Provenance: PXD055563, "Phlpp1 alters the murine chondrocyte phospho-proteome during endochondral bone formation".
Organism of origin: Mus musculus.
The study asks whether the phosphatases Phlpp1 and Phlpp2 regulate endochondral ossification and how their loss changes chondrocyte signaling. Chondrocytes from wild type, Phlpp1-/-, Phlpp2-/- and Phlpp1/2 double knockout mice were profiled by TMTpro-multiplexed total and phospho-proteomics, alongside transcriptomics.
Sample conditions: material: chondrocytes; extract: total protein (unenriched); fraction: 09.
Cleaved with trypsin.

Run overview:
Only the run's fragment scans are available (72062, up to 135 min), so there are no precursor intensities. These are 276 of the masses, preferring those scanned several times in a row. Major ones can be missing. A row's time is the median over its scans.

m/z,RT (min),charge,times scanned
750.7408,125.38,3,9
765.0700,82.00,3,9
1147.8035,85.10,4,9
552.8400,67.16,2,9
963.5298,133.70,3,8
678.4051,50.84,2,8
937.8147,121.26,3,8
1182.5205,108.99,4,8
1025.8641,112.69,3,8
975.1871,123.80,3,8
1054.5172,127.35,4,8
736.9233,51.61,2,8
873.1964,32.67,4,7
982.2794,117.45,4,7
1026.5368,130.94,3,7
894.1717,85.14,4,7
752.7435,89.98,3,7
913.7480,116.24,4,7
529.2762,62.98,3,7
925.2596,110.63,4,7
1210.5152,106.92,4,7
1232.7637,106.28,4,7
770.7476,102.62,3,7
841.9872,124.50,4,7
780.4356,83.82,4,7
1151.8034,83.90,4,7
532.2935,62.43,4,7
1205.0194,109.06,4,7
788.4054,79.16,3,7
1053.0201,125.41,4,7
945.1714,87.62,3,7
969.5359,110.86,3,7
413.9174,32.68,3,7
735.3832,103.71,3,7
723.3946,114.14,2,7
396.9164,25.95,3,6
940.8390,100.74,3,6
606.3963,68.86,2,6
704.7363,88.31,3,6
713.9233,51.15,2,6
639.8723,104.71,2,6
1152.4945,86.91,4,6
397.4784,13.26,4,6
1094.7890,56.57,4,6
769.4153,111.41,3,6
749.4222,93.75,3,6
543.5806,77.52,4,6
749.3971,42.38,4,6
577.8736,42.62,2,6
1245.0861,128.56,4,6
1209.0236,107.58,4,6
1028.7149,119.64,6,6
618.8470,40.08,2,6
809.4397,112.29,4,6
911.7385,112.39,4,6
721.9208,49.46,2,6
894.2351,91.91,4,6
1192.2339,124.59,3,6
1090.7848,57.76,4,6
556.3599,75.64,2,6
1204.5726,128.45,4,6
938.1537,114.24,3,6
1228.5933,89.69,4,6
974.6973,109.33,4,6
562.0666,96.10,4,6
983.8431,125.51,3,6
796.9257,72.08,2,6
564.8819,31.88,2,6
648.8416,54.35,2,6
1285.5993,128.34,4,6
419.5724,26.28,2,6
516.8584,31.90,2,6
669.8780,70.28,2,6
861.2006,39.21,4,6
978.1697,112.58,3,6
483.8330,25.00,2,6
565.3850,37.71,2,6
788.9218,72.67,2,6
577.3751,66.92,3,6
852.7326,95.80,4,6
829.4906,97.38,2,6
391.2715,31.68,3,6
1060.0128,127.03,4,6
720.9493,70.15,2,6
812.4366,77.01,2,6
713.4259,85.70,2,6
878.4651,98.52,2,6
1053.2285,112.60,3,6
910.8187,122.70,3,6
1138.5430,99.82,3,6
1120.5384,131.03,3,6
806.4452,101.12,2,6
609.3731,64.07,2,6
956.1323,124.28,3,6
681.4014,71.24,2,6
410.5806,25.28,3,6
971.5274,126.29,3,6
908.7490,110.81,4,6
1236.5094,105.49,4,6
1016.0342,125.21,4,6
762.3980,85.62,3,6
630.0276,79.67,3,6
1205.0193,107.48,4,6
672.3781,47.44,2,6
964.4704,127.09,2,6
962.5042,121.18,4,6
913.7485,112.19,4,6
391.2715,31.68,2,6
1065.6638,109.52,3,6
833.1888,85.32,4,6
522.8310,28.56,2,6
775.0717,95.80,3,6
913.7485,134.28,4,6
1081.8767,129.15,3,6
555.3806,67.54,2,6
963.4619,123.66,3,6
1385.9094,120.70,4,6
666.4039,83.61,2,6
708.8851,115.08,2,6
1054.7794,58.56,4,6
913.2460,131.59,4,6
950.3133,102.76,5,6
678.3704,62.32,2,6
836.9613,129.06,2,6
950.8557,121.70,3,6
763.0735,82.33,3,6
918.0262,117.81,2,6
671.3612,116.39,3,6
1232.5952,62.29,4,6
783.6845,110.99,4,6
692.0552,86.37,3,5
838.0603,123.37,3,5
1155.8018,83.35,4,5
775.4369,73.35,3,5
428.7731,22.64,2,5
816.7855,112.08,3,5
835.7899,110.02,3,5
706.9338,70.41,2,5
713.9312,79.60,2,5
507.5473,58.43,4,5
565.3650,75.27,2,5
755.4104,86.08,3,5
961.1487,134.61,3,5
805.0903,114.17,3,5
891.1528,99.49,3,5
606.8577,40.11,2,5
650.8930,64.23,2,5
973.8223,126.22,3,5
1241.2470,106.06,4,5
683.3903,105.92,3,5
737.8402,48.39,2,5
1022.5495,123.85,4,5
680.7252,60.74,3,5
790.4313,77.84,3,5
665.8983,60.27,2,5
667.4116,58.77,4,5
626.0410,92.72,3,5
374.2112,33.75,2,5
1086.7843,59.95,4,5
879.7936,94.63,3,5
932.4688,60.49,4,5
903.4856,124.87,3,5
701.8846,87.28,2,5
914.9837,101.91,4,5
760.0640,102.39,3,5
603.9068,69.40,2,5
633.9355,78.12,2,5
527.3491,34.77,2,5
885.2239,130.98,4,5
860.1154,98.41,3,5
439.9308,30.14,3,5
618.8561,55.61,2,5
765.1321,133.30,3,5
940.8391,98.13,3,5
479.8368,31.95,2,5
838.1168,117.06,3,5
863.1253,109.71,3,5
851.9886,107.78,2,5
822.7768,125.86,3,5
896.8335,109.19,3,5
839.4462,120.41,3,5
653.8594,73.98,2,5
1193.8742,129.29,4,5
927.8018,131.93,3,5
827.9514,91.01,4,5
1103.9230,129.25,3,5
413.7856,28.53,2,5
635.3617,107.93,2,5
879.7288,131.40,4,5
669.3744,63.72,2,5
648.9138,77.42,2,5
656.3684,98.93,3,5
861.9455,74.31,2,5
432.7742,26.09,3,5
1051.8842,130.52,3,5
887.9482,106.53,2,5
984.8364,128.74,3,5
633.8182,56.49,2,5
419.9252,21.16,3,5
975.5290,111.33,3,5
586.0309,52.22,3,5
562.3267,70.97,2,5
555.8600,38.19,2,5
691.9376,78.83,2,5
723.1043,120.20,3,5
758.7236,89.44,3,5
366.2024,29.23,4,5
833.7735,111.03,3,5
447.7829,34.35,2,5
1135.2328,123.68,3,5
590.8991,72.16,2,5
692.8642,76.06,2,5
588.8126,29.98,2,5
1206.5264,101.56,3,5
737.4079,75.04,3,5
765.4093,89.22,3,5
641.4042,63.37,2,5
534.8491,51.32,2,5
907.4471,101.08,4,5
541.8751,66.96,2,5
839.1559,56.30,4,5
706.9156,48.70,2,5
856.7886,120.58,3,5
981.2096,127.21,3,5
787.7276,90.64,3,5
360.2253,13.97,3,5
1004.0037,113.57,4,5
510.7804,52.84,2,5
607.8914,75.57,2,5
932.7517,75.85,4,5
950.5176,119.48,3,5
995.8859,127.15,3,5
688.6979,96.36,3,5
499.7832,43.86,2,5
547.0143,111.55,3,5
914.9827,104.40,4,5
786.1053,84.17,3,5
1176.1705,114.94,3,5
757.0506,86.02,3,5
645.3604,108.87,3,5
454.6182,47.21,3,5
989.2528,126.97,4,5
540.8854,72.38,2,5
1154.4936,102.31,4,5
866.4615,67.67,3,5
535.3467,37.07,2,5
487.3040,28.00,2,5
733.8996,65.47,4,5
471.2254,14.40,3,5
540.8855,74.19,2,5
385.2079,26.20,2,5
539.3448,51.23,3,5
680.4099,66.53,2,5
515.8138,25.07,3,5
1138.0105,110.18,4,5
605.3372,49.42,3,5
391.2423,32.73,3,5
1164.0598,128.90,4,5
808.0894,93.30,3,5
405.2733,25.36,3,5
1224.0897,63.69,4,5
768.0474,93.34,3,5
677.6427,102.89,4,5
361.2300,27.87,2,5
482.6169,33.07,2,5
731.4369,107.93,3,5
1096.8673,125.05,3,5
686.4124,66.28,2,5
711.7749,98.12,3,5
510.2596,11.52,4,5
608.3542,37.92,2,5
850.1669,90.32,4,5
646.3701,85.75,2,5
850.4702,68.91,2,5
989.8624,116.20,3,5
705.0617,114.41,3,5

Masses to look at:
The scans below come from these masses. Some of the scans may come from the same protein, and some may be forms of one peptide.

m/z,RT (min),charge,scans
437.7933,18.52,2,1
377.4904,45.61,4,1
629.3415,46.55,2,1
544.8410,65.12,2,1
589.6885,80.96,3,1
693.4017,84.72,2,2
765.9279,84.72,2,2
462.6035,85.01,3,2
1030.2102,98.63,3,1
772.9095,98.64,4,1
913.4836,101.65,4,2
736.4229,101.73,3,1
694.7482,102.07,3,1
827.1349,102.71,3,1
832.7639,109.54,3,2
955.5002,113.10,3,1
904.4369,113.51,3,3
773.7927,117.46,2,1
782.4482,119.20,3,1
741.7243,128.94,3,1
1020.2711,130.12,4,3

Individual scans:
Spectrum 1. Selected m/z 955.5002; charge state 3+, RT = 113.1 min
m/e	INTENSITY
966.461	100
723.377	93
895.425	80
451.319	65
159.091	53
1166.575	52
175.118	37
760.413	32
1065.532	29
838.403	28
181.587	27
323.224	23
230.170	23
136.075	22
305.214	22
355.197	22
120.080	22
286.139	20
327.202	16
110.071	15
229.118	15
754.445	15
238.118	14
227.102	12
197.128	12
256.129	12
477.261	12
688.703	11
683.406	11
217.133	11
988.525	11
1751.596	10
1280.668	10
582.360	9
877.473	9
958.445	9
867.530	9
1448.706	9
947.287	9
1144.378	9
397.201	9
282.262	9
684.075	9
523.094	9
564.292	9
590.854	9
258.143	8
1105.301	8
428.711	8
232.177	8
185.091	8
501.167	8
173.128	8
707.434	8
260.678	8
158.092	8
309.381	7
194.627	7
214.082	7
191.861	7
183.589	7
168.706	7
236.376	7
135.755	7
Peaks accounted for: 451.319 -> y1, 582.360 -> y2, 683.406 -> y3, 754.445 -> y4, 867.530 -> y5, 477.261 -> b2, 564.292 -> b3, 760.413 -> b5, 988.525 -> b7, 120.080 -> imm(F), 136.075 -> imm(Y), 305.214 -> tag ion
Leading candidate: (tmtpro)-GDSPVIDC(cam)YGPFSGQLIATMK(tmtpro), 90%
Source protein: Elongation factor-like GTPase 1 (Efl1, Q8C0D5)

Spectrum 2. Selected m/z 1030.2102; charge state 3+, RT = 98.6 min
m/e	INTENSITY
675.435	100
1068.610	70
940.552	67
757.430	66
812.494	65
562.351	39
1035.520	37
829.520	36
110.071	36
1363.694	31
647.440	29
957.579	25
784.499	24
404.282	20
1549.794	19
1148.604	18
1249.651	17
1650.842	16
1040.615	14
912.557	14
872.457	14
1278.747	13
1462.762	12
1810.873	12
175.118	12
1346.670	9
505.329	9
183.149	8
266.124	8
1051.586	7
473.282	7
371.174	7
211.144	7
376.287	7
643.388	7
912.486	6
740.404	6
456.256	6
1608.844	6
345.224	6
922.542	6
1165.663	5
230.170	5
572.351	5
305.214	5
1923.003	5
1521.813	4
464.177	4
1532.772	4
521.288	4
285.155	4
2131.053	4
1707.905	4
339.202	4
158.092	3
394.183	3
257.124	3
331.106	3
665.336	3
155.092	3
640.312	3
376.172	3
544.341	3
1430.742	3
Peaks accounted for: 175.118 -> y1, 345.224 -> y3, 473.282 -> y4, 572.351 -> y5, 643.388 -> y6, 757.430 -> y7, 872.457 -> y8, 1035.520 -> y9, 1148.604 -> y10, 1249.651 -> y11, 1363.694 -> y12, 1462.762 -> y13, 1549.794 -> y14, 1650.842 -> y15, 1810.873 -> y16, 404.282 -> b1, 505.329 -> b2, 562.351 -> b3, 675.435 -> b4, 812.494 -> b5, 940.552 -> b6, 1068.610 -> b7, 1165.663 -> b8, 1278.747 -> b9, 158.092 -> y1-17, 456.256 -> y4-17, 740.404 -> y7-17, 1346.670 -> y12-17, 1532.772 -> y14-17, 2131.053 -> y19-18, 544.341 -> b3-18, 922.542 -> b6-18, 1051.586 -> b7-17, 1521.813 -> b11-18, 1608.844 -> b12-18, 1707.905 -> b13-18, 1923.003 -> b15-18, 376.287 -> a1, 647.440 -> a4, 784.499 -> a5, 912.557 -> a6, 1040.615 -> a7, 183.149 -> int(PL-28), 211.144 -> int(PL), 257.124 -> int(QQ), 266.124 -> int(HQ), 285.155 -> int(NAV), 339.202 -> int(QPL), 371.174 -> int(PLC(cam)), 394.183 -> int(HQQ), 464.177 -> int(YDNA), 110.071 -> imm(H), 305.214 -> tag ion
Leading candidate: (tmtpro)-VTGLHQQPLC(cam)TSVNTIYDNAVQGLR, 99%
Source protein: Leucine-rich repeat-containing protein 59 (Lrrc59, Q922Q8)

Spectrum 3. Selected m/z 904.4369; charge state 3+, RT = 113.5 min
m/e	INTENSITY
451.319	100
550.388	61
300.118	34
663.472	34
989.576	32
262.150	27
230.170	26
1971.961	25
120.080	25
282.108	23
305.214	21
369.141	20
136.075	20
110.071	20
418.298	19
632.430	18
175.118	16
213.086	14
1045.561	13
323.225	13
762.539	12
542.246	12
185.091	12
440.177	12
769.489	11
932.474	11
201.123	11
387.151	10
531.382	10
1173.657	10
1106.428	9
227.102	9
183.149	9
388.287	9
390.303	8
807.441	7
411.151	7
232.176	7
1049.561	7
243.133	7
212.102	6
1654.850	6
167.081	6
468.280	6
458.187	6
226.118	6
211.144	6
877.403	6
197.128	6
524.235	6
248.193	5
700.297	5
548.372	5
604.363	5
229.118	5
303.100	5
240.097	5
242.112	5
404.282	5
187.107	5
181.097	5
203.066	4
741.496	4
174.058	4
Peaks accounted for: 451.319 -> y1, 550.388 -> y2, 663.472 -> y3, 762.539 -> y4, 174.058 -> b1, 303.100 -> b2, 282.108 -> int(PSD-18), 300.118 -> int(PSD), 387.151 -> int(PSDS), 458.187 -> int(PSDSA), 542.246 -> int(PDSLE), 305.214 -> tag ion
Leading candidate: (ac)-MEPSDSASTAMEEPDSLEVLVK(tmtpro), 90%
Source protein: Large proline-rich protein BAG6 (Bag6, Q9Z1R2)

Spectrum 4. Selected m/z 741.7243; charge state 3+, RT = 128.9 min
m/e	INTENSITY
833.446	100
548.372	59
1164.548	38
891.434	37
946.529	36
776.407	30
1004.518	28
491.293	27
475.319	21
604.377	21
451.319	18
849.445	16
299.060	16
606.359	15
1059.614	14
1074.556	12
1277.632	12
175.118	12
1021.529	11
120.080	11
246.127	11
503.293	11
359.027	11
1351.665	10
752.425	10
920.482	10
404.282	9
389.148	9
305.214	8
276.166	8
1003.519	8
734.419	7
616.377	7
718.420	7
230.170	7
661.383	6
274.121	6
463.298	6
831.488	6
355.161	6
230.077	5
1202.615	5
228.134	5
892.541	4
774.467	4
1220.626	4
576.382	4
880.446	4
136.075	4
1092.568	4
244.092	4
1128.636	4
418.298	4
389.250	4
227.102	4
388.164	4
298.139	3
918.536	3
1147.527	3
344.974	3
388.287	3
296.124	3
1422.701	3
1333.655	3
Peaks accounted for: 175.118 -> y1, 276.166 -> y2, 389.250 -> y3, 503.293 -> y4, 616.377 -> y5, 776.407 -> y6, 891.434 -> y7, 1004.518 -> y8, 1164.548 -> y9, 1277.632 -> y10, 491.293 -> b1, 604.377 -> b2, 718.420 -> b3, 833.446 -> b4, 946.529 -> b5, 1059.614 -> b6, 1147.527 -> y9-17, 1202.615 -> b7-17, 463.298 -> a1, 576.382 -> a2, 918.536 -> a5, 228.134 -> int(LN), 230.077 -> int(ND), 246.127 -> int(LC(cam)-28), 274.121 -> int(LC(cam)), 388.164 -> int(C(cam)LN), 389.148 -> int(C(cam)LD), 305.214 -> tag ion
Leading candidate: (tmtpro)-WLNDLLC(cam)LDC(cam)LNITR, 99%
Source protein: RNA cytidine acetyltransferase (Nat10, Q8K224)

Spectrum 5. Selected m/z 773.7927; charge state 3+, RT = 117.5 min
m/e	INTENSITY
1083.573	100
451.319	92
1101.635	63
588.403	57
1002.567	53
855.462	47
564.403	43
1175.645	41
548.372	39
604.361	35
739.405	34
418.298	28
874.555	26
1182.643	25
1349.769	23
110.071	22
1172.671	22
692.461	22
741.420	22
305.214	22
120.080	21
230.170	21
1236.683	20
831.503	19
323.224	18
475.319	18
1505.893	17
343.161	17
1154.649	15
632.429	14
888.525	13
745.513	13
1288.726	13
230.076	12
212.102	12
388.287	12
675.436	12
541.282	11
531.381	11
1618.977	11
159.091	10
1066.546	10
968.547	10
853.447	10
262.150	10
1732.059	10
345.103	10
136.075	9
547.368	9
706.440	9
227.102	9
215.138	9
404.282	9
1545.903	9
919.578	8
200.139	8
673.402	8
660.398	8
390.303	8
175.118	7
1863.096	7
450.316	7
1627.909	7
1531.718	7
Peaks accounted for: 451.319 -> y1, 564.403 -> y2, 692.461 -> y3, 418.298 -> b1, 475.319 -> b2, 588.403 -> b3, 831.503 -> b5, 888.525 -> b6, 1002.567 -> b7, 1101.635 -> b8, 1172.671 -> b9, 1627.909 -> b13, 675.436 -> y3-17, 390.303 -> a1, 343.161 -> int(LDN), 159.091 -> imm(W), 305.214 -> tag ion
Leading candidate: (tmtpro)-LGIWGGNVALDNLQIK(tmtpro), 99%
Source protein: Intermembrane lipid transfer protein VPS13C (Vps13c, Q8BX70)
Another precursor seems to contribute: (tmtpro)-IITLEEGDLILTGTPK(tmtpro) (3+, m/z 774.47): 531.381 -> b2, 548.372 -> y2, 632.429 -> b3, 706.440 -> y4, 745.513 -> b4, 874.555 -> b5, 1175.645 -> b8, 1288.726 -> b9

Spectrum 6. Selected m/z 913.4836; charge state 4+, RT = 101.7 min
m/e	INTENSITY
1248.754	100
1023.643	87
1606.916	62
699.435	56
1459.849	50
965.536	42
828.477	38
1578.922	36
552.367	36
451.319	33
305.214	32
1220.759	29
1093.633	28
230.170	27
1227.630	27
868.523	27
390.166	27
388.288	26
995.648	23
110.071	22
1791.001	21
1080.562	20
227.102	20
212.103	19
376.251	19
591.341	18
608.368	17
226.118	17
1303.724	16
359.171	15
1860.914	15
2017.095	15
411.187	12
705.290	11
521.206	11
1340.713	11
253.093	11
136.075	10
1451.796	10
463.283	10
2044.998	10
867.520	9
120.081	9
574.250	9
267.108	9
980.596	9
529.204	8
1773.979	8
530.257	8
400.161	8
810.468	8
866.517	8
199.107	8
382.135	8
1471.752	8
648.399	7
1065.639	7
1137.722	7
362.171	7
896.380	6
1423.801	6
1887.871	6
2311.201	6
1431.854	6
Peaks accounted for: 451.319 -> y1, 552.367 -> y2, 699.435 -> y3, 828.477 -> y4, 965.536 -> y5, 1080.562 -> y6, 1227.630 -> y7, 1340.713 -> y8, 1471.752 -> y9, 1860.914 -> y12, 2044.998 -> y14, 376.251 -> b1, 463.283 -> b2, 591.341 -> b3, 1023.643 -> b4, 1248.754 -> b6, 1459.849 -> b8, 1606.916 -> b9, 1791.001 -> b11, 2017.095 -> b13, 2311.201 -> b15, 810.468 -> y4-18, 1773.979 -> b11-17, 995.648 -> a4, 1220.759 -> a6, 1431.854 -> a8, 1578.922 -> a9, 199.107 -> int(PE-28), 212.103 -> int(PN), 226.118 -> int(PQ), 227.102 -> int(PE), 253.093 -> int(DH), 267.108 -> int(HE), 359.171 -> int(PNF), 382.135 -> int(DHE), 390.166 -> int(PEY), 400.161 -> int(FDH), 411.187 -> int(PSPE), 521.206 -> int(PEYM), 529.204 -> int(FDHE), 574.250 -> int(PSPEY), 648.399 -> int(SQK(tmtpro)), 705.290 -> int(PSPEYM), 110.071 -> imm(H), 120.081 -> imm(F), 136.075 -> imm(Y), 305.214 -> tag ion
Leading candidate: (tmtpro)-ASQK(tmtpro)PQPNFPSPEYMIFDHEFTK(tmtpro), 99%
Source protein: General vesicular transport factor p115 (Uso1, Q9Z1Z0)

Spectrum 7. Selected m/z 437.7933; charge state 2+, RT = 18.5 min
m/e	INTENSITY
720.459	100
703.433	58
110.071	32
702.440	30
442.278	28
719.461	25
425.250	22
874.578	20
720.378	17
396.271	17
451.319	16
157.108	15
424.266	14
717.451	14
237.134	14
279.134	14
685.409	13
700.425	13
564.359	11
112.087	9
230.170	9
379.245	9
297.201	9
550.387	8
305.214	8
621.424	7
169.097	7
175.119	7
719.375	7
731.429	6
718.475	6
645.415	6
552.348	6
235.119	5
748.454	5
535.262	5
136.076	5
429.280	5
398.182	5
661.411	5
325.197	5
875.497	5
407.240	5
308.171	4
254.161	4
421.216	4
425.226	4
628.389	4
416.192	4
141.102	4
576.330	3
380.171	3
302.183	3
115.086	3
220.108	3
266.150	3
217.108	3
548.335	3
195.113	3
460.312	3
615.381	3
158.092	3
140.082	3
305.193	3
Peaks accounted for: nothing assigned
Leading candidate: unidentified

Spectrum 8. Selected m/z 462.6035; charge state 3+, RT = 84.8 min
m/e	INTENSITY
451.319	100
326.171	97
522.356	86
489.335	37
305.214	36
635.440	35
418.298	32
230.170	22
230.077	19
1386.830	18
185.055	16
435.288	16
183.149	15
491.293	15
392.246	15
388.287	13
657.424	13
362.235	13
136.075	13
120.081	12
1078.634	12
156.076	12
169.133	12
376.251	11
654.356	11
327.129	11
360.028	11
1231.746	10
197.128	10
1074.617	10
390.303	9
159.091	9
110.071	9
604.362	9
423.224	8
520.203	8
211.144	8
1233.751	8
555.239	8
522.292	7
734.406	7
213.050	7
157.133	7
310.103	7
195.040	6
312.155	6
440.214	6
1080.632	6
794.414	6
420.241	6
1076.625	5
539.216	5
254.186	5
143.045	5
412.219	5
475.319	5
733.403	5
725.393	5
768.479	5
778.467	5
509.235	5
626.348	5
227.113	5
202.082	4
Peaks accounted for: 451.319 -> y1, 522.356 -> y2, 635.440 -> y3, 230.077 -> b2, 327.129 -> b3, 440.214 -> b4, 555.239 -> b5, 213.050 -> b2-17, 310.103 -> b3-17, 202.082 -> a2, 412.219 -> a4, 312.155 -> int(DPV), 326.171 -> int(PLD), 423.224 -> int(PLDP), 522.292 -> int(PLDPV), 305.214 -> tag ion
Leading candidate: DNPLDPVLAK(tmtpro), 99%
Source protein: Leucine-rich repeat-containing protein 59 (Lrrc59, Q922Q8)

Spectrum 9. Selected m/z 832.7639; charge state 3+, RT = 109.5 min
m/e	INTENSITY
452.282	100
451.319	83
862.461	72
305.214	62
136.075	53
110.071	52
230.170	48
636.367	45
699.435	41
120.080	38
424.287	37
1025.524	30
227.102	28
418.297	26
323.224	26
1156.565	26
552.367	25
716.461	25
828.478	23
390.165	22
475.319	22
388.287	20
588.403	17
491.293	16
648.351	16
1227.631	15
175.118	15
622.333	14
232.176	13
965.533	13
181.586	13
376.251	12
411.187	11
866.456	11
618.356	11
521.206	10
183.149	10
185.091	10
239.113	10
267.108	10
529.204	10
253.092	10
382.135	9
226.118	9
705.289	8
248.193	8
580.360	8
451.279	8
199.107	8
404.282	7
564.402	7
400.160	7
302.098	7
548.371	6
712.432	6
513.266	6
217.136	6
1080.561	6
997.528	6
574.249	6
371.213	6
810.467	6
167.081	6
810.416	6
Compared with scan 6, the neutral mass is about 1154.64 Da lighter. The peaks in common include that scan's y1, y2, y3, y4, y5, y6 and y7. Moved by the same mass: scan 6's b9 to 452.282 (b1 here), b11 to 636.367 (b3 here), b13 to 862.461 (b5 here), b15 to 1156.565 (b7 here).
Peaks accounted for: 451.319 -> y1, 552.367 -> y2, 699.435 -> y3, 828.478 -> y4, 965.533 -> y5, 1080.561 -> y6, 1227.631 -> y7, 452.282 -> b1, 636.367 -> b3, 862.461 -> b5, 1025.524 -> b6, 1156.565 -> b7, 810.467 -> y4-18, 618.356 -> b3-18, 424.287 -> a1, 997.528 -> a6, 167.081 -> int(PS-18), 185.091 -> int(PS), 199.107 -> int(PE-28), 227.102 -> int(PE), 239.113 -> int(HE-28), 253.092 -> int(DH), 267.108 -> int(HE), 382.135 -> int(DHE), 390.165 -> int(PEY), 400.160 -> int(FDH), 411.187 -> int(PSPE), 521.206 -> int(PEYM), 529.204 -> int(FDHE), 574.249 -> int(PSPEY), 705.289 -> int(PSPEYM), 110.071 -> imm(H), 120.080 -> imm(F), 136.075 -> imm(Y), 305.214 -> tag ion
Leading candidate: (tmtpro)-FPSPEYMIFDHEFTK(tmtpro), 99%
Source protein: General vesicular transport factor p115 (Uso1, Q9Z1Z0)

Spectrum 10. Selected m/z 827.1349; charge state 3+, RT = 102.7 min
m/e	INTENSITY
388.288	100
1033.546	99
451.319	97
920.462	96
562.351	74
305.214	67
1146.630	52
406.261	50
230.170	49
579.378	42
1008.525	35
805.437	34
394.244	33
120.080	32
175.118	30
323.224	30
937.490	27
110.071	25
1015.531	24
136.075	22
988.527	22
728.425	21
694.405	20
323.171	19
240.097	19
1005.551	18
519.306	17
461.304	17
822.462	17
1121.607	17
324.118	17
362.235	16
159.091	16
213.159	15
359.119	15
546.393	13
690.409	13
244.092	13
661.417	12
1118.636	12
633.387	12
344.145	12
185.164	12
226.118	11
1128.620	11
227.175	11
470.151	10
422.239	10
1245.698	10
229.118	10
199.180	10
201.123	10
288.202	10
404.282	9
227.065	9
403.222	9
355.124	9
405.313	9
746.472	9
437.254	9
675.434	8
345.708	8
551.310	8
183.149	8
Peaks accounted for: 451.319 -> y1, 579.378 -> y2, 694.405 -> y3, 822.462 -> y4, 937.490 -> y5, 1008.525 -> y6, 1121.607 -> y7, 562.351 -> b2, 690.409 -> b3, 345.708 -> b3(2+), 805.437 -> b4, 403.222 -> b4(2+), 920.462 -> b5, 1033.546 -> b6, 1146.630 -> b7, 1245.698 -> b8, 1015.531 -> b6-18, 1128.620 -> b7-18, 405.313 -> a1, 1005.551 -> a6, 1118.636 -> a7, 185.164 -> int(LV-28), 199.180 -> int(LL-28), 201.123 -> int(DL-28), 213.159 -> int(LV), 227.175 -> int(LL), 229.118 -> int(DL), 244.092 -> int(QD), 344.145 -> int(DDL), 359.119 -> int(QDD), 305.214 -> tag ion
Leading candidate: K(tmtpro)EQDDLLVLLADQDQK(tmtpro), 99%
Source protein: General vesicular transport factor p115 (Uso1, Q9Z1Z0)

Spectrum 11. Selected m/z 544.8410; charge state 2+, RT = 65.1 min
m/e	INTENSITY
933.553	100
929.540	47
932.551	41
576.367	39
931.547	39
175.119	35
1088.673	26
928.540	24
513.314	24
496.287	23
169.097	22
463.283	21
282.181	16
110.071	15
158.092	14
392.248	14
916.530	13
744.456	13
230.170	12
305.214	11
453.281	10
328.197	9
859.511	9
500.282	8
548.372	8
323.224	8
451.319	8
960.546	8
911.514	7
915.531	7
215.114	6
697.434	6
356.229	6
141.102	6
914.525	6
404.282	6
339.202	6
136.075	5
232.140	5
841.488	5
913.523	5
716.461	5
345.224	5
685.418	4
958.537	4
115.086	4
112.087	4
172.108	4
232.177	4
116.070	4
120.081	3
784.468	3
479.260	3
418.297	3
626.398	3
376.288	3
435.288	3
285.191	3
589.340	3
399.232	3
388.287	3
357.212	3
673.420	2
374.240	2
Peaks accounted for: 175.119 -> y1, 232.140 -> y2, 345.224 -> y3, 513.314 -> y5, 626.398 -> y6, 697.434 -> y7, 392.248 -> b1, 463.283 -> b2, 576.367 -> b3, 673.420 -> b4, 744.456 -> b5, 158.092 -> y1-17, 215.114 -> y2-17, 328.197 -> y3-17, 399.232 -> y4-17, 496.287 -> y5-17, 435.288 -> a2, 548.372 -> a3, 716.461 -> a5, 1088.673 -> parent, 282.181 -> int(ALP), 339.202 -> int(PALG), 112.087 -> imm(R-17), 305.214 -> tag ion
Leading candidate: (tmtpro)-SALPALGR, 99%
Source protein: RNA cytidine acetyltransferase (Nat10, Q8K224)

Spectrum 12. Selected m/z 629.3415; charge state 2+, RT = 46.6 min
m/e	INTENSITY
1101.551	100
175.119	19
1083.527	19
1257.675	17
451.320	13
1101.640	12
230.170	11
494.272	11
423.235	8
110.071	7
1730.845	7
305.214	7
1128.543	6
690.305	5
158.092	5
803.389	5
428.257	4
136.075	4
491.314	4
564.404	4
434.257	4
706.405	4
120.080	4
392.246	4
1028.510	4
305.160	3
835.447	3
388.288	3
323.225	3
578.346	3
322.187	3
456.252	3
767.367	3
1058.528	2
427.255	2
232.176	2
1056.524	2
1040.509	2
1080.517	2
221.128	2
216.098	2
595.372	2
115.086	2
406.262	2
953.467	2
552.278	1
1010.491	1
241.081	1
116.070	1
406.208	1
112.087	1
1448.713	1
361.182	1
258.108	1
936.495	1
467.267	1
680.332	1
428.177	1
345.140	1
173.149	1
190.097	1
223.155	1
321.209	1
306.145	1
Peaks accounted for: 175.119 -> y1, 322.187 -> y2, 423.235 -> y3, 552.278 -> y4, 680.332 -> y5, 767.367 -> y6, 392.246 -> b1, 491.314 -> b2, 578.346 -> b3, 706.405 -> b4, 835.447 -> b5, 936.495 -> b6, 158.092 -> y1-17, 305.160 -> y2-17, 406.208 -> y3-17, 1257.675 -> parent, 112.087 -> imm(R-17), 120.080 -> imm(F), 305.214 -> tag ion
Leading candidate: (tmtpro)-SVSQETFR, 99%
Source protein: E3 ubiquitin-protein ligase Hakai (Cbll1, Q9JIY2)

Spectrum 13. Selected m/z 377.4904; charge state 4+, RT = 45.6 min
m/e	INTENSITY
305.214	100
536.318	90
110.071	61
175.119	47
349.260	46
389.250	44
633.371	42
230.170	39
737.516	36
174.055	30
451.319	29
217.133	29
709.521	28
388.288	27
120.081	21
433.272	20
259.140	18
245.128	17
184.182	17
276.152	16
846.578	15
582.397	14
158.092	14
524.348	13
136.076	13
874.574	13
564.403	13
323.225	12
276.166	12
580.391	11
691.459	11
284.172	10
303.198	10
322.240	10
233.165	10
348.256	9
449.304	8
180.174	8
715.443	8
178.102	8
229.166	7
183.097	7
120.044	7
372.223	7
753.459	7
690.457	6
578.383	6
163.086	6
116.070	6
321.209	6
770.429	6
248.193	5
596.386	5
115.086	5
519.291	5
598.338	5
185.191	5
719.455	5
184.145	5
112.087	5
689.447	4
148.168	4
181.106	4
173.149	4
Peaks accounted for: 175.119 -> y1, 276.166 -> y2, 389.250 -> y3, 536.318 -> y4, 633.371 -> y5, 770.429 -> y6, 737.516 -> b1, 874.574 -> b2, 158.092 -> y1-17, 259.140 -> y2-17, 372.223 -> y3-17, 519.291 -> y4-17, 709.521 -> a1, 846.578 -> a2, 217.133 -> int(PF-28), 245.128 -> int(PF), 110.071 -> imm(H), 112.087 -> imm(R-17), 120.081 -> imm(F), 305.214 -> tag ion
Leading candidate: (tmtpro)-K(tmtpro)HPFLTR, 99%
Source protein: Glucose-induced degradation protein 4 homolog (Gid4, Q9CPY6)

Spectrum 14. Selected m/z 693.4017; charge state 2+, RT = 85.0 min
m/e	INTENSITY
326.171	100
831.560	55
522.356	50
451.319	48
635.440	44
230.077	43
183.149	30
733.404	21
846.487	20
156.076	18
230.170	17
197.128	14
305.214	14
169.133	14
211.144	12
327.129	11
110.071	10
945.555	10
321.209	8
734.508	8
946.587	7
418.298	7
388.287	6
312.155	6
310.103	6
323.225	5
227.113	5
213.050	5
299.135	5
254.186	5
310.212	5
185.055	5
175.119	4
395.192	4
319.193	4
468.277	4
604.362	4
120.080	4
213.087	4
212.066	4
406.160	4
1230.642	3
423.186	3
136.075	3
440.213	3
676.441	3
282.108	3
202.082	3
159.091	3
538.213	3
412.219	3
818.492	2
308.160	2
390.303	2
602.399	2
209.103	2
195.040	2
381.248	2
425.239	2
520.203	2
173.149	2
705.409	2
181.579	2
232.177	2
Same neutral mass as scan 8, at another charge and at about the same time. Shared peaks include that scan's b2, b3, b4, y1, y2 and y3.
Peaks accounted for: 451.319 -> y1, 522.356 -> y2, 635.440 -> y3, 734.508 -> y4, 831.560 -> y5, 946.587 -> y6, 230.077 -> b2, 327.129 -> b3, 440.213 -> b4, 212.066 -> b2-18, 213.050 -> b2-17, 310.103 -> b3-17, 423.186 -> b4-17, 538.213 -> b5-17, 202.082 -> a2, 299.135 -> a3, 412.219 -> a4, 169.133 -> int(PV-28), 183.149 -> int(PL-28), 197.128 -> int(PV), 211.144 -> int(PL), 213.087 -> int(DP), 310.212 -> int(PVL), 312.155 -> int(DPV), 326.171 -> int(PLD), 381.248 -> int(PVLA), 425.239 -> int(LDPV), 305.214 -> tag ion
Leading candidate: DNPLDPVLAK(tmtpro), 99%
Source protein: Leucine-rich repeat-containing protein 59 (Lrrc59, Q922Q8)

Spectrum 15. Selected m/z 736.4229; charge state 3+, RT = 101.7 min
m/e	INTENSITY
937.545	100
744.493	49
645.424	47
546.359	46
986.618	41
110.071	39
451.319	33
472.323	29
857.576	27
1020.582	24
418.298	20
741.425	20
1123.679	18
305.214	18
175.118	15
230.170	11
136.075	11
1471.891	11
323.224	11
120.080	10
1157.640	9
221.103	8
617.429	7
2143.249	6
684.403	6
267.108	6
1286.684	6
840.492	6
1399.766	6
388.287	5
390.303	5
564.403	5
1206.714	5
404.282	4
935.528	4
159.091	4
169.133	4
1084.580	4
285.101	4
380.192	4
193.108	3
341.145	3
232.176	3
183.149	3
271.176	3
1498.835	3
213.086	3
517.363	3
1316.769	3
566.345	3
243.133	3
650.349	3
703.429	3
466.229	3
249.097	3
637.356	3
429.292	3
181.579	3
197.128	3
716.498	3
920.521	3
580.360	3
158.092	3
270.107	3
Peaks accounted for: 175.118 -> y1, 472.323 -> y4, 684.403 -> y6, 741.425 -> y7, 840.492 -> y8, 937.545 -> y9, 1084.580 -> y10, 418.298 -> b1, 546.359 -> b2, 645.424 -> b3, 744.493 -> b4, 857.576 -> b5, 986.618 -> b6, 1123.679 -> b7, 158.092 -> y1-17, 271.176 -> y2-17, 920.521 -> y9-17, 1020.582 -> y10-64, 1157.640 -> y11-64, 1286.684 -> y12-64, 1399.766 -> y13-64, 1498.835 -> y14-64, 1206.714 -> b8-64, 390.303 -> a1, 617.429 -> a3, 716.498 -> a4, 169.133 -> int(PV-28), 197.128 -> int(PV), 213.086 -> int(PD), 243.133 -> int(LE), 249.097 -> int(EH-18), 267.108 -> int(EH), 270.107 -> int(GPD), 285.101 -> int(HM(ox)), 341.145 -> int(GPDA), 380.192 -> int(LEH), 466.229 -> int(PVGPD), 110.071 -> imm(H), 305.214 -> tag ion
Leading candidate: (tmtpro)-LQVVLEHM(ox)PVGPDAILR, 99%
Source protein: Large proline-rich protein BAG6 (Bag6, Q9Z1R2)

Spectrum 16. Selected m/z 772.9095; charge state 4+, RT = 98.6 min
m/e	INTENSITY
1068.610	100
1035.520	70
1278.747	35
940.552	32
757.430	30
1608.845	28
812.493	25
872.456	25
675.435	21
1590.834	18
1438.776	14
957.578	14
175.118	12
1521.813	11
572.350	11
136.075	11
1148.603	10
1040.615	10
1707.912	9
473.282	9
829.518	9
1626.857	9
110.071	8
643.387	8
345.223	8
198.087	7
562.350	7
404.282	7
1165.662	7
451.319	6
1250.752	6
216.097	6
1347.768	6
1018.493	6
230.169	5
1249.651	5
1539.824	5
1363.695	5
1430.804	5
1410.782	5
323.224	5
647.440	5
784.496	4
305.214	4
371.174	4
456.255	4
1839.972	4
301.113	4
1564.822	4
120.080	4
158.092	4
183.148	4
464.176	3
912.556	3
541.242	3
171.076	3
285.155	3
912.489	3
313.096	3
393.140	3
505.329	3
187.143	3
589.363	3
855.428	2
The same neutral mass as scan 2, in a different charge state and at about the same time. Recurring here: scan 2's y5, y6, y7, y8, y9, y10, y11 and y12.
Peaks accounted for: 175.118 -> y1, 345.223 -> y3, 473.282 -> y4, 572.350 -> y5, 643.387 -> y6, 757.430 -> y7, 872.456 -> y8, 1035.520 -> y9, 1148.603 -> y10, 1249.651 -> y11, 1363.695 -> y12, 404.282 -> b1, 505.329 -> b2, 562.350 -> b3, 675.435 -> b4, 812.493 -> b5, 940.552 -> b6, 1068.610 -> b7, 1165.662 -> b8, 1278.747 -> b9, 1438.776 -> b10, 1539.824 -> b11, 1626.857 -> b12, 1839.972 -> b14, 158.092 -> y1-17, 456.255 -> y4-17, 855.428 -> y8-17, 1018.493 -> y9-17, 1521.813 -> b11-18, 1608.845 -> b12-18, 1707.912 -> b13-18, 647.440 -> a4, 784.496 -> a5, 912.556 -> a6, 1040.615 -> a7, 1250.752 -> a9, 1410.782 -> a10, 198.087 -> int(NT-18), 216.097 -> int(NT), 285.155 -> int(NAV), 301.113 -> int(DNA), 371.174 -> int(PLC(cam)), 393.140 -> int(YDN), 464.176 -> int(YDNA), 110.071 -> imm(H), 136.075 -> imm(Y), 305.214 -> tag ion
Leading candidate: (tmtpro)-VTGLHQQPLC(cam)TSVNTIYDNAVQGLR, 99%
Source protein: Leucine-rich repeat-containing protein 59 (Lrrc59, Q922Q8)

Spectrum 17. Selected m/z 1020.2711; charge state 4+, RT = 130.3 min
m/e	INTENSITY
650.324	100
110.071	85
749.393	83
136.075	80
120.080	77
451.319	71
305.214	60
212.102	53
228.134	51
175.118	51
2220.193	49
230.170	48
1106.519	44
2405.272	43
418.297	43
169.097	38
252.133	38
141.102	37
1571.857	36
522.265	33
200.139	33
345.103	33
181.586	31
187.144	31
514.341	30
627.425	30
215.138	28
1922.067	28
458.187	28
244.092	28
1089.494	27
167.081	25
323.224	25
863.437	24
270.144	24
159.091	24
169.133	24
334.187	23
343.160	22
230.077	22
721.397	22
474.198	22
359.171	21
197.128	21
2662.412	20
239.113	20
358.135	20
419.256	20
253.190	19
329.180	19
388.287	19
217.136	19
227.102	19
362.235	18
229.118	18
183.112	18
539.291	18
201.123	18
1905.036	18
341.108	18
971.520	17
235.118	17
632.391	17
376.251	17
Peaks accounted for: 175.118 -> y1, 1571.857 -> y14, 1922.067 -> y17, 2220.193 -> y20, 2405.272 -> y22, 2662.412 -> y25, 362.235 -> b1, 522.265 -> b2, 650.324 -> b3, 749.393 -> b4, 863.437 -> b5, 1106.519 -> b7, 359.171 -> y6-18(2+), 1905.036 -> y17-17, 1089.494 -> b7-17, 721.397 -> a4, 343.160 -> int(VNE), 358.135 -> int(NQD), 474.198 -> int(MVNE), 120.080 -> imm(F), 136.075 -> imm(Y), 305.214 -> tag ion
Leading candidate: (tmtpro)-GC(cam)QVNQDYFASVNAPSNPPRPAIVVLLMSMVNER, 90%
Source protein: General vesicular transport factor p115 (Uso1, Q9Z1Z0)

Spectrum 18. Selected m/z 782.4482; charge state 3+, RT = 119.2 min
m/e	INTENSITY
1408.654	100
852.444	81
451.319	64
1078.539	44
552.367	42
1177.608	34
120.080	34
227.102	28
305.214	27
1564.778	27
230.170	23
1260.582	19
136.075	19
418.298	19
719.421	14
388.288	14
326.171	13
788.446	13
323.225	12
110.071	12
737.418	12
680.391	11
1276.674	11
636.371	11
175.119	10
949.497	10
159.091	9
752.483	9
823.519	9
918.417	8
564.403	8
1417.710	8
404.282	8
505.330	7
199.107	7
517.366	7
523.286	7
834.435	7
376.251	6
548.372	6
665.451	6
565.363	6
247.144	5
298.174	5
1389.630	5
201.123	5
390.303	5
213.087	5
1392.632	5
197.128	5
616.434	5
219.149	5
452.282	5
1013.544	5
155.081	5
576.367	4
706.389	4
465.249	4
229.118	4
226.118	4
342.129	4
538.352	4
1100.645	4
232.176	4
Peaks accounted for: 451.319 -> y1, 552.367 -> y2, 665.451 -> y3, 752.483 -> y4, 823.519 -> y5, 376.251 -> b1, 523.286 -> b2, 636.371 -> b3, 737.418 -> b4, 852.444 -> b5, 949.497 -> b6, 1078.539 -> b7, 1177.608 -> b8, 1276.674 -> b9, 788.446 -> b5-64, 834.435 -> b5-18, 199.107 -> int(PE-28), 201.123 -> int(SL), 213.087 -> int(DP), 219.149 -> int(VF-28), 227.102 -> int(PE), 229.118 -> int(EV), 247.144 -> int(VF), 326.171 -> int(PEV), 342.129 -> int(DPE), 120.080 -> imm(F), 305.214 -> tag ion
Leading candidate: (tmtpro)-AM(ox)ITDPEVVFVASLTK(tmtpro), 99%
Source protein: Intermembrane lipid transfer protein VPS13C (Vps13c, Q8BX70)

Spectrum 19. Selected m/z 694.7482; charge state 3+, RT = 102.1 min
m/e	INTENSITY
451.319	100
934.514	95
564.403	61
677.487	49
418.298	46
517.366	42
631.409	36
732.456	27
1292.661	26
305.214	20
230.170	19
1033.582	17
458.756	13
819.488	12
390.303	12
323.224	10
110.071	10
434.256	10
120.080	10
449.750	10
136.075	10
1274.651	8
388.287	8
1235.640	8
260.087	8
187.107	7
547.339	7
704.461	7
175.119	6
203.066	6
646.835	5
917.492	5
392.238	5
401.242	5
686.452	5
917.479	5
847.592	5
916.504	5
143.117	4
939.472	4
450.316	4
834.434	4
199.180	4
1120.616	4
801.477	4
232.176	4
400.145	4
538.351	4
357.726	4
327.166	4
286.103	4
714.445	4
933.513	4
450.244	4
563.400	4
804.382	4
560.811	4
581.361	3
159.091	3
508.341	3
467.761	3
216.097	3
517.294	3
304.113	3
Peaks accounted for: 451.319 -> y1, 564.403 -> y2, 677.487 -> y3, 847.592 -> y5, 418.298 -> b1, 517.366 -> b2, 631.409 -> b3, 732.456 -> b4, 819.488 -> b5, 934.514 -> b6, 1033.582 -> b7, 1120.616 -> b8, 1235.640 -> b9, 1292.661 -> b10, 714.445 -> b4-18, 801.477 -> b5-18, 916.504 -> b6-18, 917.492 -> b6-17, 1274.651 -> b10-18, 390.303 -> a1, 704.461 -> a4, 187.107 -> int(VS), 203.066 -> int(SD), 216.097 -> int(NT), 260.087 -> int(SDG), 286.103 -> int(TSD-18), 304.113 -> int(TSD), 305.214 -> tag ion
Leading candidate: (tmtpro)-IVNTSDVSDGILLK(tmtpro), 99%
Source protein: Intermembrane lipid transfer protein VPS13C (Vps13c, Q8BX70)

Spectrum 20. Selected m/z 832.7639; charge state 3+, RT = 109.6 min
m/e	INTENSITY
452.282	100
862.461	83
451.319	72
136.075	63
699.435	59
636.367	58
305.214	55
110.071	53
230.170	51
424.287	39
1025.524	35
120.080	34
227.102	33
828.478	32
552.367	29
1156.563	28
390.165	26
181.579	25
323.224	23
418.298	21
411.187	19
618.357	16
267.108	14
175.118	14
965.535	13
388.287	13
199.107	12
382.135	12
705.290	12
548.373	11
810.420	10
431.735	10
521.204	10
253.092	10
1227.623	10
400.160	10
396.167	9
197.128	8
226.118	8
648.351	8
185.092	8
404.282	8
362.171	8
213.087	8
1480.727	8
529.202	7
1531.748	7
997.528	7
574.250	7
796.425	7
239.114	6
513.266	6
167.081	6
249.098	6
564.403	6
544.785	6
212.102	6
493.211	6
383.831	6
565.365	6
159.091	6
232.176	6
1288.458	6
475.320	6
The same precursor as scan 9 and at about the same time. The peaks in common include that scan's b6, b7, y1, y2, y3, y4, y5 and y7.
Peaks accounted for: 451.319 -> y1, 552.367 -> y2, 699.435 -> y3, 828.478 -> y4, 965.535 -> y5, 1227.623 -> y7, 452.282 -> b1, 636.367 -> b3, 862.461 -> b5, 1025.524 -> b6, 1156.563 -> b7, 1531.748 -> b10, 618.357 -> b3-18, 424.287 -> a1, 997.528 -> a6, 167.081 -> int(PS-18), 185.092 -> int(PS), 199.107 -> int(PE-28), 227.102 -> int(PE), 239.114 -> int(HE-28), 249.098 -> int(HE-18), 253.092 -> int(DH), 267.108 -> int(HE), 382.135 -> int(DHE), 390.165 -> int(PEY), 400.160 -> int(FDH), 411.187 -> int(PSPE), 521.204 -> int(PEYM), 529.202 -> int(FDHE), 574.250 -> int(PSPEY), 705.290 -> int(PSPEYM), 110.071 -> imm(H), 120.080 -> imm(F), 136.075 -> imm(Y), 305.214 -> tag ion
Leading candidate: (tmtpro)-FPSPEYMIFDHEFTK(tmtpro), 99%
Source protein: General vesicular transport factor p115 (Uso1, Q9Z1Z0)

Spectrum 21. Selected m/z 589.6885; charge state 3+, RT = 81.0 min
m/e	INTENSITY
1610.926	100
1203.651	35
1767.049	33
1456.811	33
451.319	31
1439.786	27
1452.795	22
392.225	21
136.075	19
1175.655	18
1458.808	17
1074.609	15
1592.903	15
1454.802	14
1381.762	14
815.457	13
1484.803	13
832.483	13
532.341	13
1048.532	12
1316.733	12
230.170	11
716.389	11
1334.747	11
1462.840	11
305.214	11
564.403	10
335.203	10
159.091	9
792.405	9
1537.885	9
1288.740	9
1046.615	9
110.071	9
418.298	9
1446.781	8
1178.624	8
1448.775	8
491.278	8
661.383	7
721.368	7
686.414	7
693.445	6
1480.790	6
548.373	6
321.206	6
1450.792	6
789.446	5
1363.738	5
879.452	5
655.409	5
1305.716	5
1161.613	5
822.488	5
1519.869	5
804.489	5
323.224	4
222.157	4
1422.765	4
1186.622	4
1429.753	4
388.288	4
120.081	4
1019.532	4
Peaks accounted for: 451.319 -> y1, 564.403 -> y2, 693.445 -> y3, 822.488 -> y4, 418.298 -> b1, 832.483 -> b4, 1074.609 -> b6, 1203.651 -> b7, 1316.733 -> b8, 1175.655 -> y7-18, 686.414 -> b3-17, 815.457 -> b4-17, 1186.622 -> b7-17, 804.489 -> a4, 1046.615 -> a6, 1288.740 -> a8, 1767.049 -> parent, 305.214 -> tag ion
Leading candidate: (tmtpro)-LREEIEELK(tmtpro), 99%
Source protein: General vesicular transport factor p115 (Uso1, Q9Z1Z0)

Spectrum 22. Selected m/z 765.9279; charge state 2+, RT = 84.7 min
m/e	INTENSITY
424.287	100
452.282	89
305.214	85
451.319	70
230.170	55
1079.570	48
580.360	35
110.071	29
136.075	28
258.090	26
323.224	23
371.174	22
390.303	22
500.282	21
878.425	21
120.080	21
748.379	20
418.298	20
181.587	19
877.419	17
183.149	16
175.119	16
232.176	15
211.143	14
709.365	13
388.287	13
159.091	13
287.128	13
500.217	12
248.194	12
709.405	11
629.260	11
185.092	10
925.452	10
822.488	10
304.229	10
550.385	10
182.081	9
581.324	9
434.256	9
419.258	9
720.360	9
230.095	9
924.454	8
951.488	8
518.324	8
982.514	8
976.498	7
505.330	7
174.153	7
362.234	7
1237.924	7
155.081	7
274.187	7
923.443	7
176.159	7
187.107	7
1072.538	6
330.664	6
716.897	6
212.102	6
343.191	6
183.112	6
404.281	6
Peaks accounted for: 451.319 -> y1, 580.360 -> y2, 709.405 -> y3, 822.488 -> y4, 982.514 -> y5, 1079.570 -> y6, 452.282 -> b1, 709.365 -> b3, 951.488 -> b5, 424.287 -> a1, 371.174 -> int(PC(cam)L), 500.217 -> int(PC(cam)LE), 629.260 -> int(PC(cam)LEE), 120.080 -> imm(F), 305.214 -> tag ion
Leading candidate: (tmtpro)-FPC(cam)LEEK(tmtpro), 99%
Source protein: RNA cytidine acetyltransferase (Nat10, Q8K224)

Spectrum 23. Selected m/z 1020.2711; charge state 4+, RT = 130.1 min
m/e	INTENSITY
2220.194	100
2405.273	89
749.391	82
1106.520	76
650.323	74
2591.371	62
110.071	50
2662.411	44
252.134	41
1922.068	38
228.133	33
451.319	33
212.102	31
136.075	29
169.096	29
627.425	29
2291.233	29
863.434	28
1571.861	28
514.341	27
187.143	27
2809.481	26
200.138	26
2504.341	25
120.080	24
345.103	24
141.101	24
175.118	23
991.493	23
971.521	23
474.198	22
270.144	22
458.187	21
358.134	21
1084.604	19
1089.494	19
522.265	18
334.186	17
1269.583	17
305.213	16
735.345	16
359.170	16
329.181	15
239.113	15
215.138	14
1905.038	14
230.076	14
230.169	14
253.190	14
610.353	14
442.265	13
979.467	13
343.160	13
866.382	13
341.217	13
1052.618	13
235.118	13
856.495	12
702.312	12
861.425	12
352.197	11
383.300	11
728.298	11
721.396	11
The same precursor as scan 17 and at about the same time. Recurring here: that scan's b5, b7, y1, y14, y17, y20, y22 and y25.
Peaks accounted for: 175.118 -> y1, 735.345 -> y6, 866.382 -> y7, 979.467 -> y8, 1571.861 -> y14, 1922.068 -> y17, 2220.194 -> y20, 2291.233 -> y21, 2405.273 -> y22, 2504.341 -> y23, 2591.371 -> y24, 2662.411 -> y25, 2809.481 -> y26, 522.265 -> b2, 650.323 -> b3, 749.391 -> b4, 863.434 -> b5, 991.493 -> b6, 1106.520 -> b7, 1269.583 -> b8, 359.170 -> y6-18(2+), 1905.038 -> y17-17, 1089.494 -> b7-17, 721.396 -> a4, 141.101 -> int(AP-28), 169.096 -> int(AP), 200.138 -> int(QV-28), 212.102 -> int(NP), 228.133 -> int(QV), 343.160 -> int(VNE), 358.134 -> int(NQD), 474.198 -> int(MVNE), 120.080 -> imm(F), 136.075 -> imm(Y), 305.213 -> tag ion
Leading candidate: (tmtpro)-GC(cam)QVNQDYFASVNAPSNPPRPAIVVLLMSMVNER, 99%
Source protein: General vesicular transport factor p115 (Uso1, Q9Z1Z0)

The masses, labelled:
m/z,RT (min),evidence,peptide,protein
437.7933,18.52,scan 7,not assigned,-
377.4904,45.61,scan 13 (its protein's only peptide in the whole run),(tmtpro)-K(tmtpro)HPFLTR,Gid4 (rests on one peptide)
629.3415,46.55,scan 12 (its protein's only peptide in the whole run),(tmtpro)-SVSQETFR,Cbll1 (rests on one peptide)
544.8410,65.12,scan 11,(tmtpro)-SALPALGR,Nat10
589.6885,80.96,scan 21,(tmtpro)-LREEIEELK(tmtpro),Uso1
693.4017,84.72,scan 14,DNPLDPVLAK(tmtpro),Lrrc59
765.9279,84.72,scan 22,(tmtpro)-FPC(cam)LEEK(tmtpro),Nat10
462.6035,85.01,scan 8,DNPLDPVLAK(tmtpro),Lrrc59
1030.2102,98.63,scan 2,(tmtpro)-VTGLHQQPLC(cam)TSVNTIYDNAVQGLR,Lrrc59
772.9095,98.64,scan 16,(tmtpro)-VTGLHQQPLC(cam)TSVNTIYDNAVQGLR,Lrrc59
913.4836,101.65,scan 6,(tmtpro)-ASQK(tmtpro)PQPNFPSPEYMIFDHEFTK(tmtpro),Uso1
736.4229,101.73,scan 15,(tmtpro)-LQVVLEHM(ox)PVGPDAILR,Bag6
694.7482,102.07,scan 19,(tmtpro)-IVNTSDVSDGILLK(tmtpro),Vps13c
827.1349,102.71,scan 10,K(tmtpro)EQDDLLVLLADQDQK(tmtpro),Uso1
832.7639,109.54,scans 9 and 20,(tmtpro)-FPSPEYMIFDHEFTK(tmtpro),Uso1
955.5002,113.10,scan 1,(tmtpro)-GDSPVIDC(cam)YGPFSGQLIATMK(tmtpro),Efl1
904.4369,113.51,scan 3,(ac)-MEPSDSASTAMEEPDSLEVLVK(tmtpro),Bag6
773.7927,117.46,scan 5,(tmtpro)-LGIWGGNVALDNLQIK(tmtpro),Vps13c
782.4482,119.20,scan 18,(tmtpro)-AM(ox)ITDPEVVFVASLTK(tmtpro),Vps13c
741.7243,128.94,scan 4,(tmtpro)-WLNDLLC(cam)LDC(cam)LNITR,Nat10
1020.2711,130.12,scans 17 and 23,(tmtpro)-GC(cam)QVNQDYFASVNAPSNPPRPAIVVLLMSMVNER,Uso1

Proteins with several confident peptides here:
- Scans 2, 8, 14 and 16: 2 peptides of Leucine-rich repeat-containing protein 59 (Lrrc59, Q922Q8). These scans cover residues 117-126 and 268-292 of its 307 residues.
- Scans 3 and 15: 2 peptides of Large proline-rich protein BAG6 (Bag6, Q9Z1R2). These scans cover residues 1-22 and 944-960 of its 1154 residues.
- Scans 4, 11 and 22: 3 peptides of RNA cytidine acetyltransferase (Nat10, Q8K224). These scans cover residues 480-494, 656-662 and 803-810 of its 1024 residues.
- Scans 5, 18 and 19: 3 peptides of Intermembrane lipid transfer protein VPS13C (Vps13c, Q8BX70). These scans cover residues 29-44, 1492-1505 and 2102-2117 of its 3748 residues.
- Scans 6, 9, 10, 17, 20, 21 and 23: 5 peptides of General vesicular transport factor p115 (Uso1, Q9Z1Z0). These scans cover residues 343-376, 593-615, 735-743 and 904-919 of its 959 residues.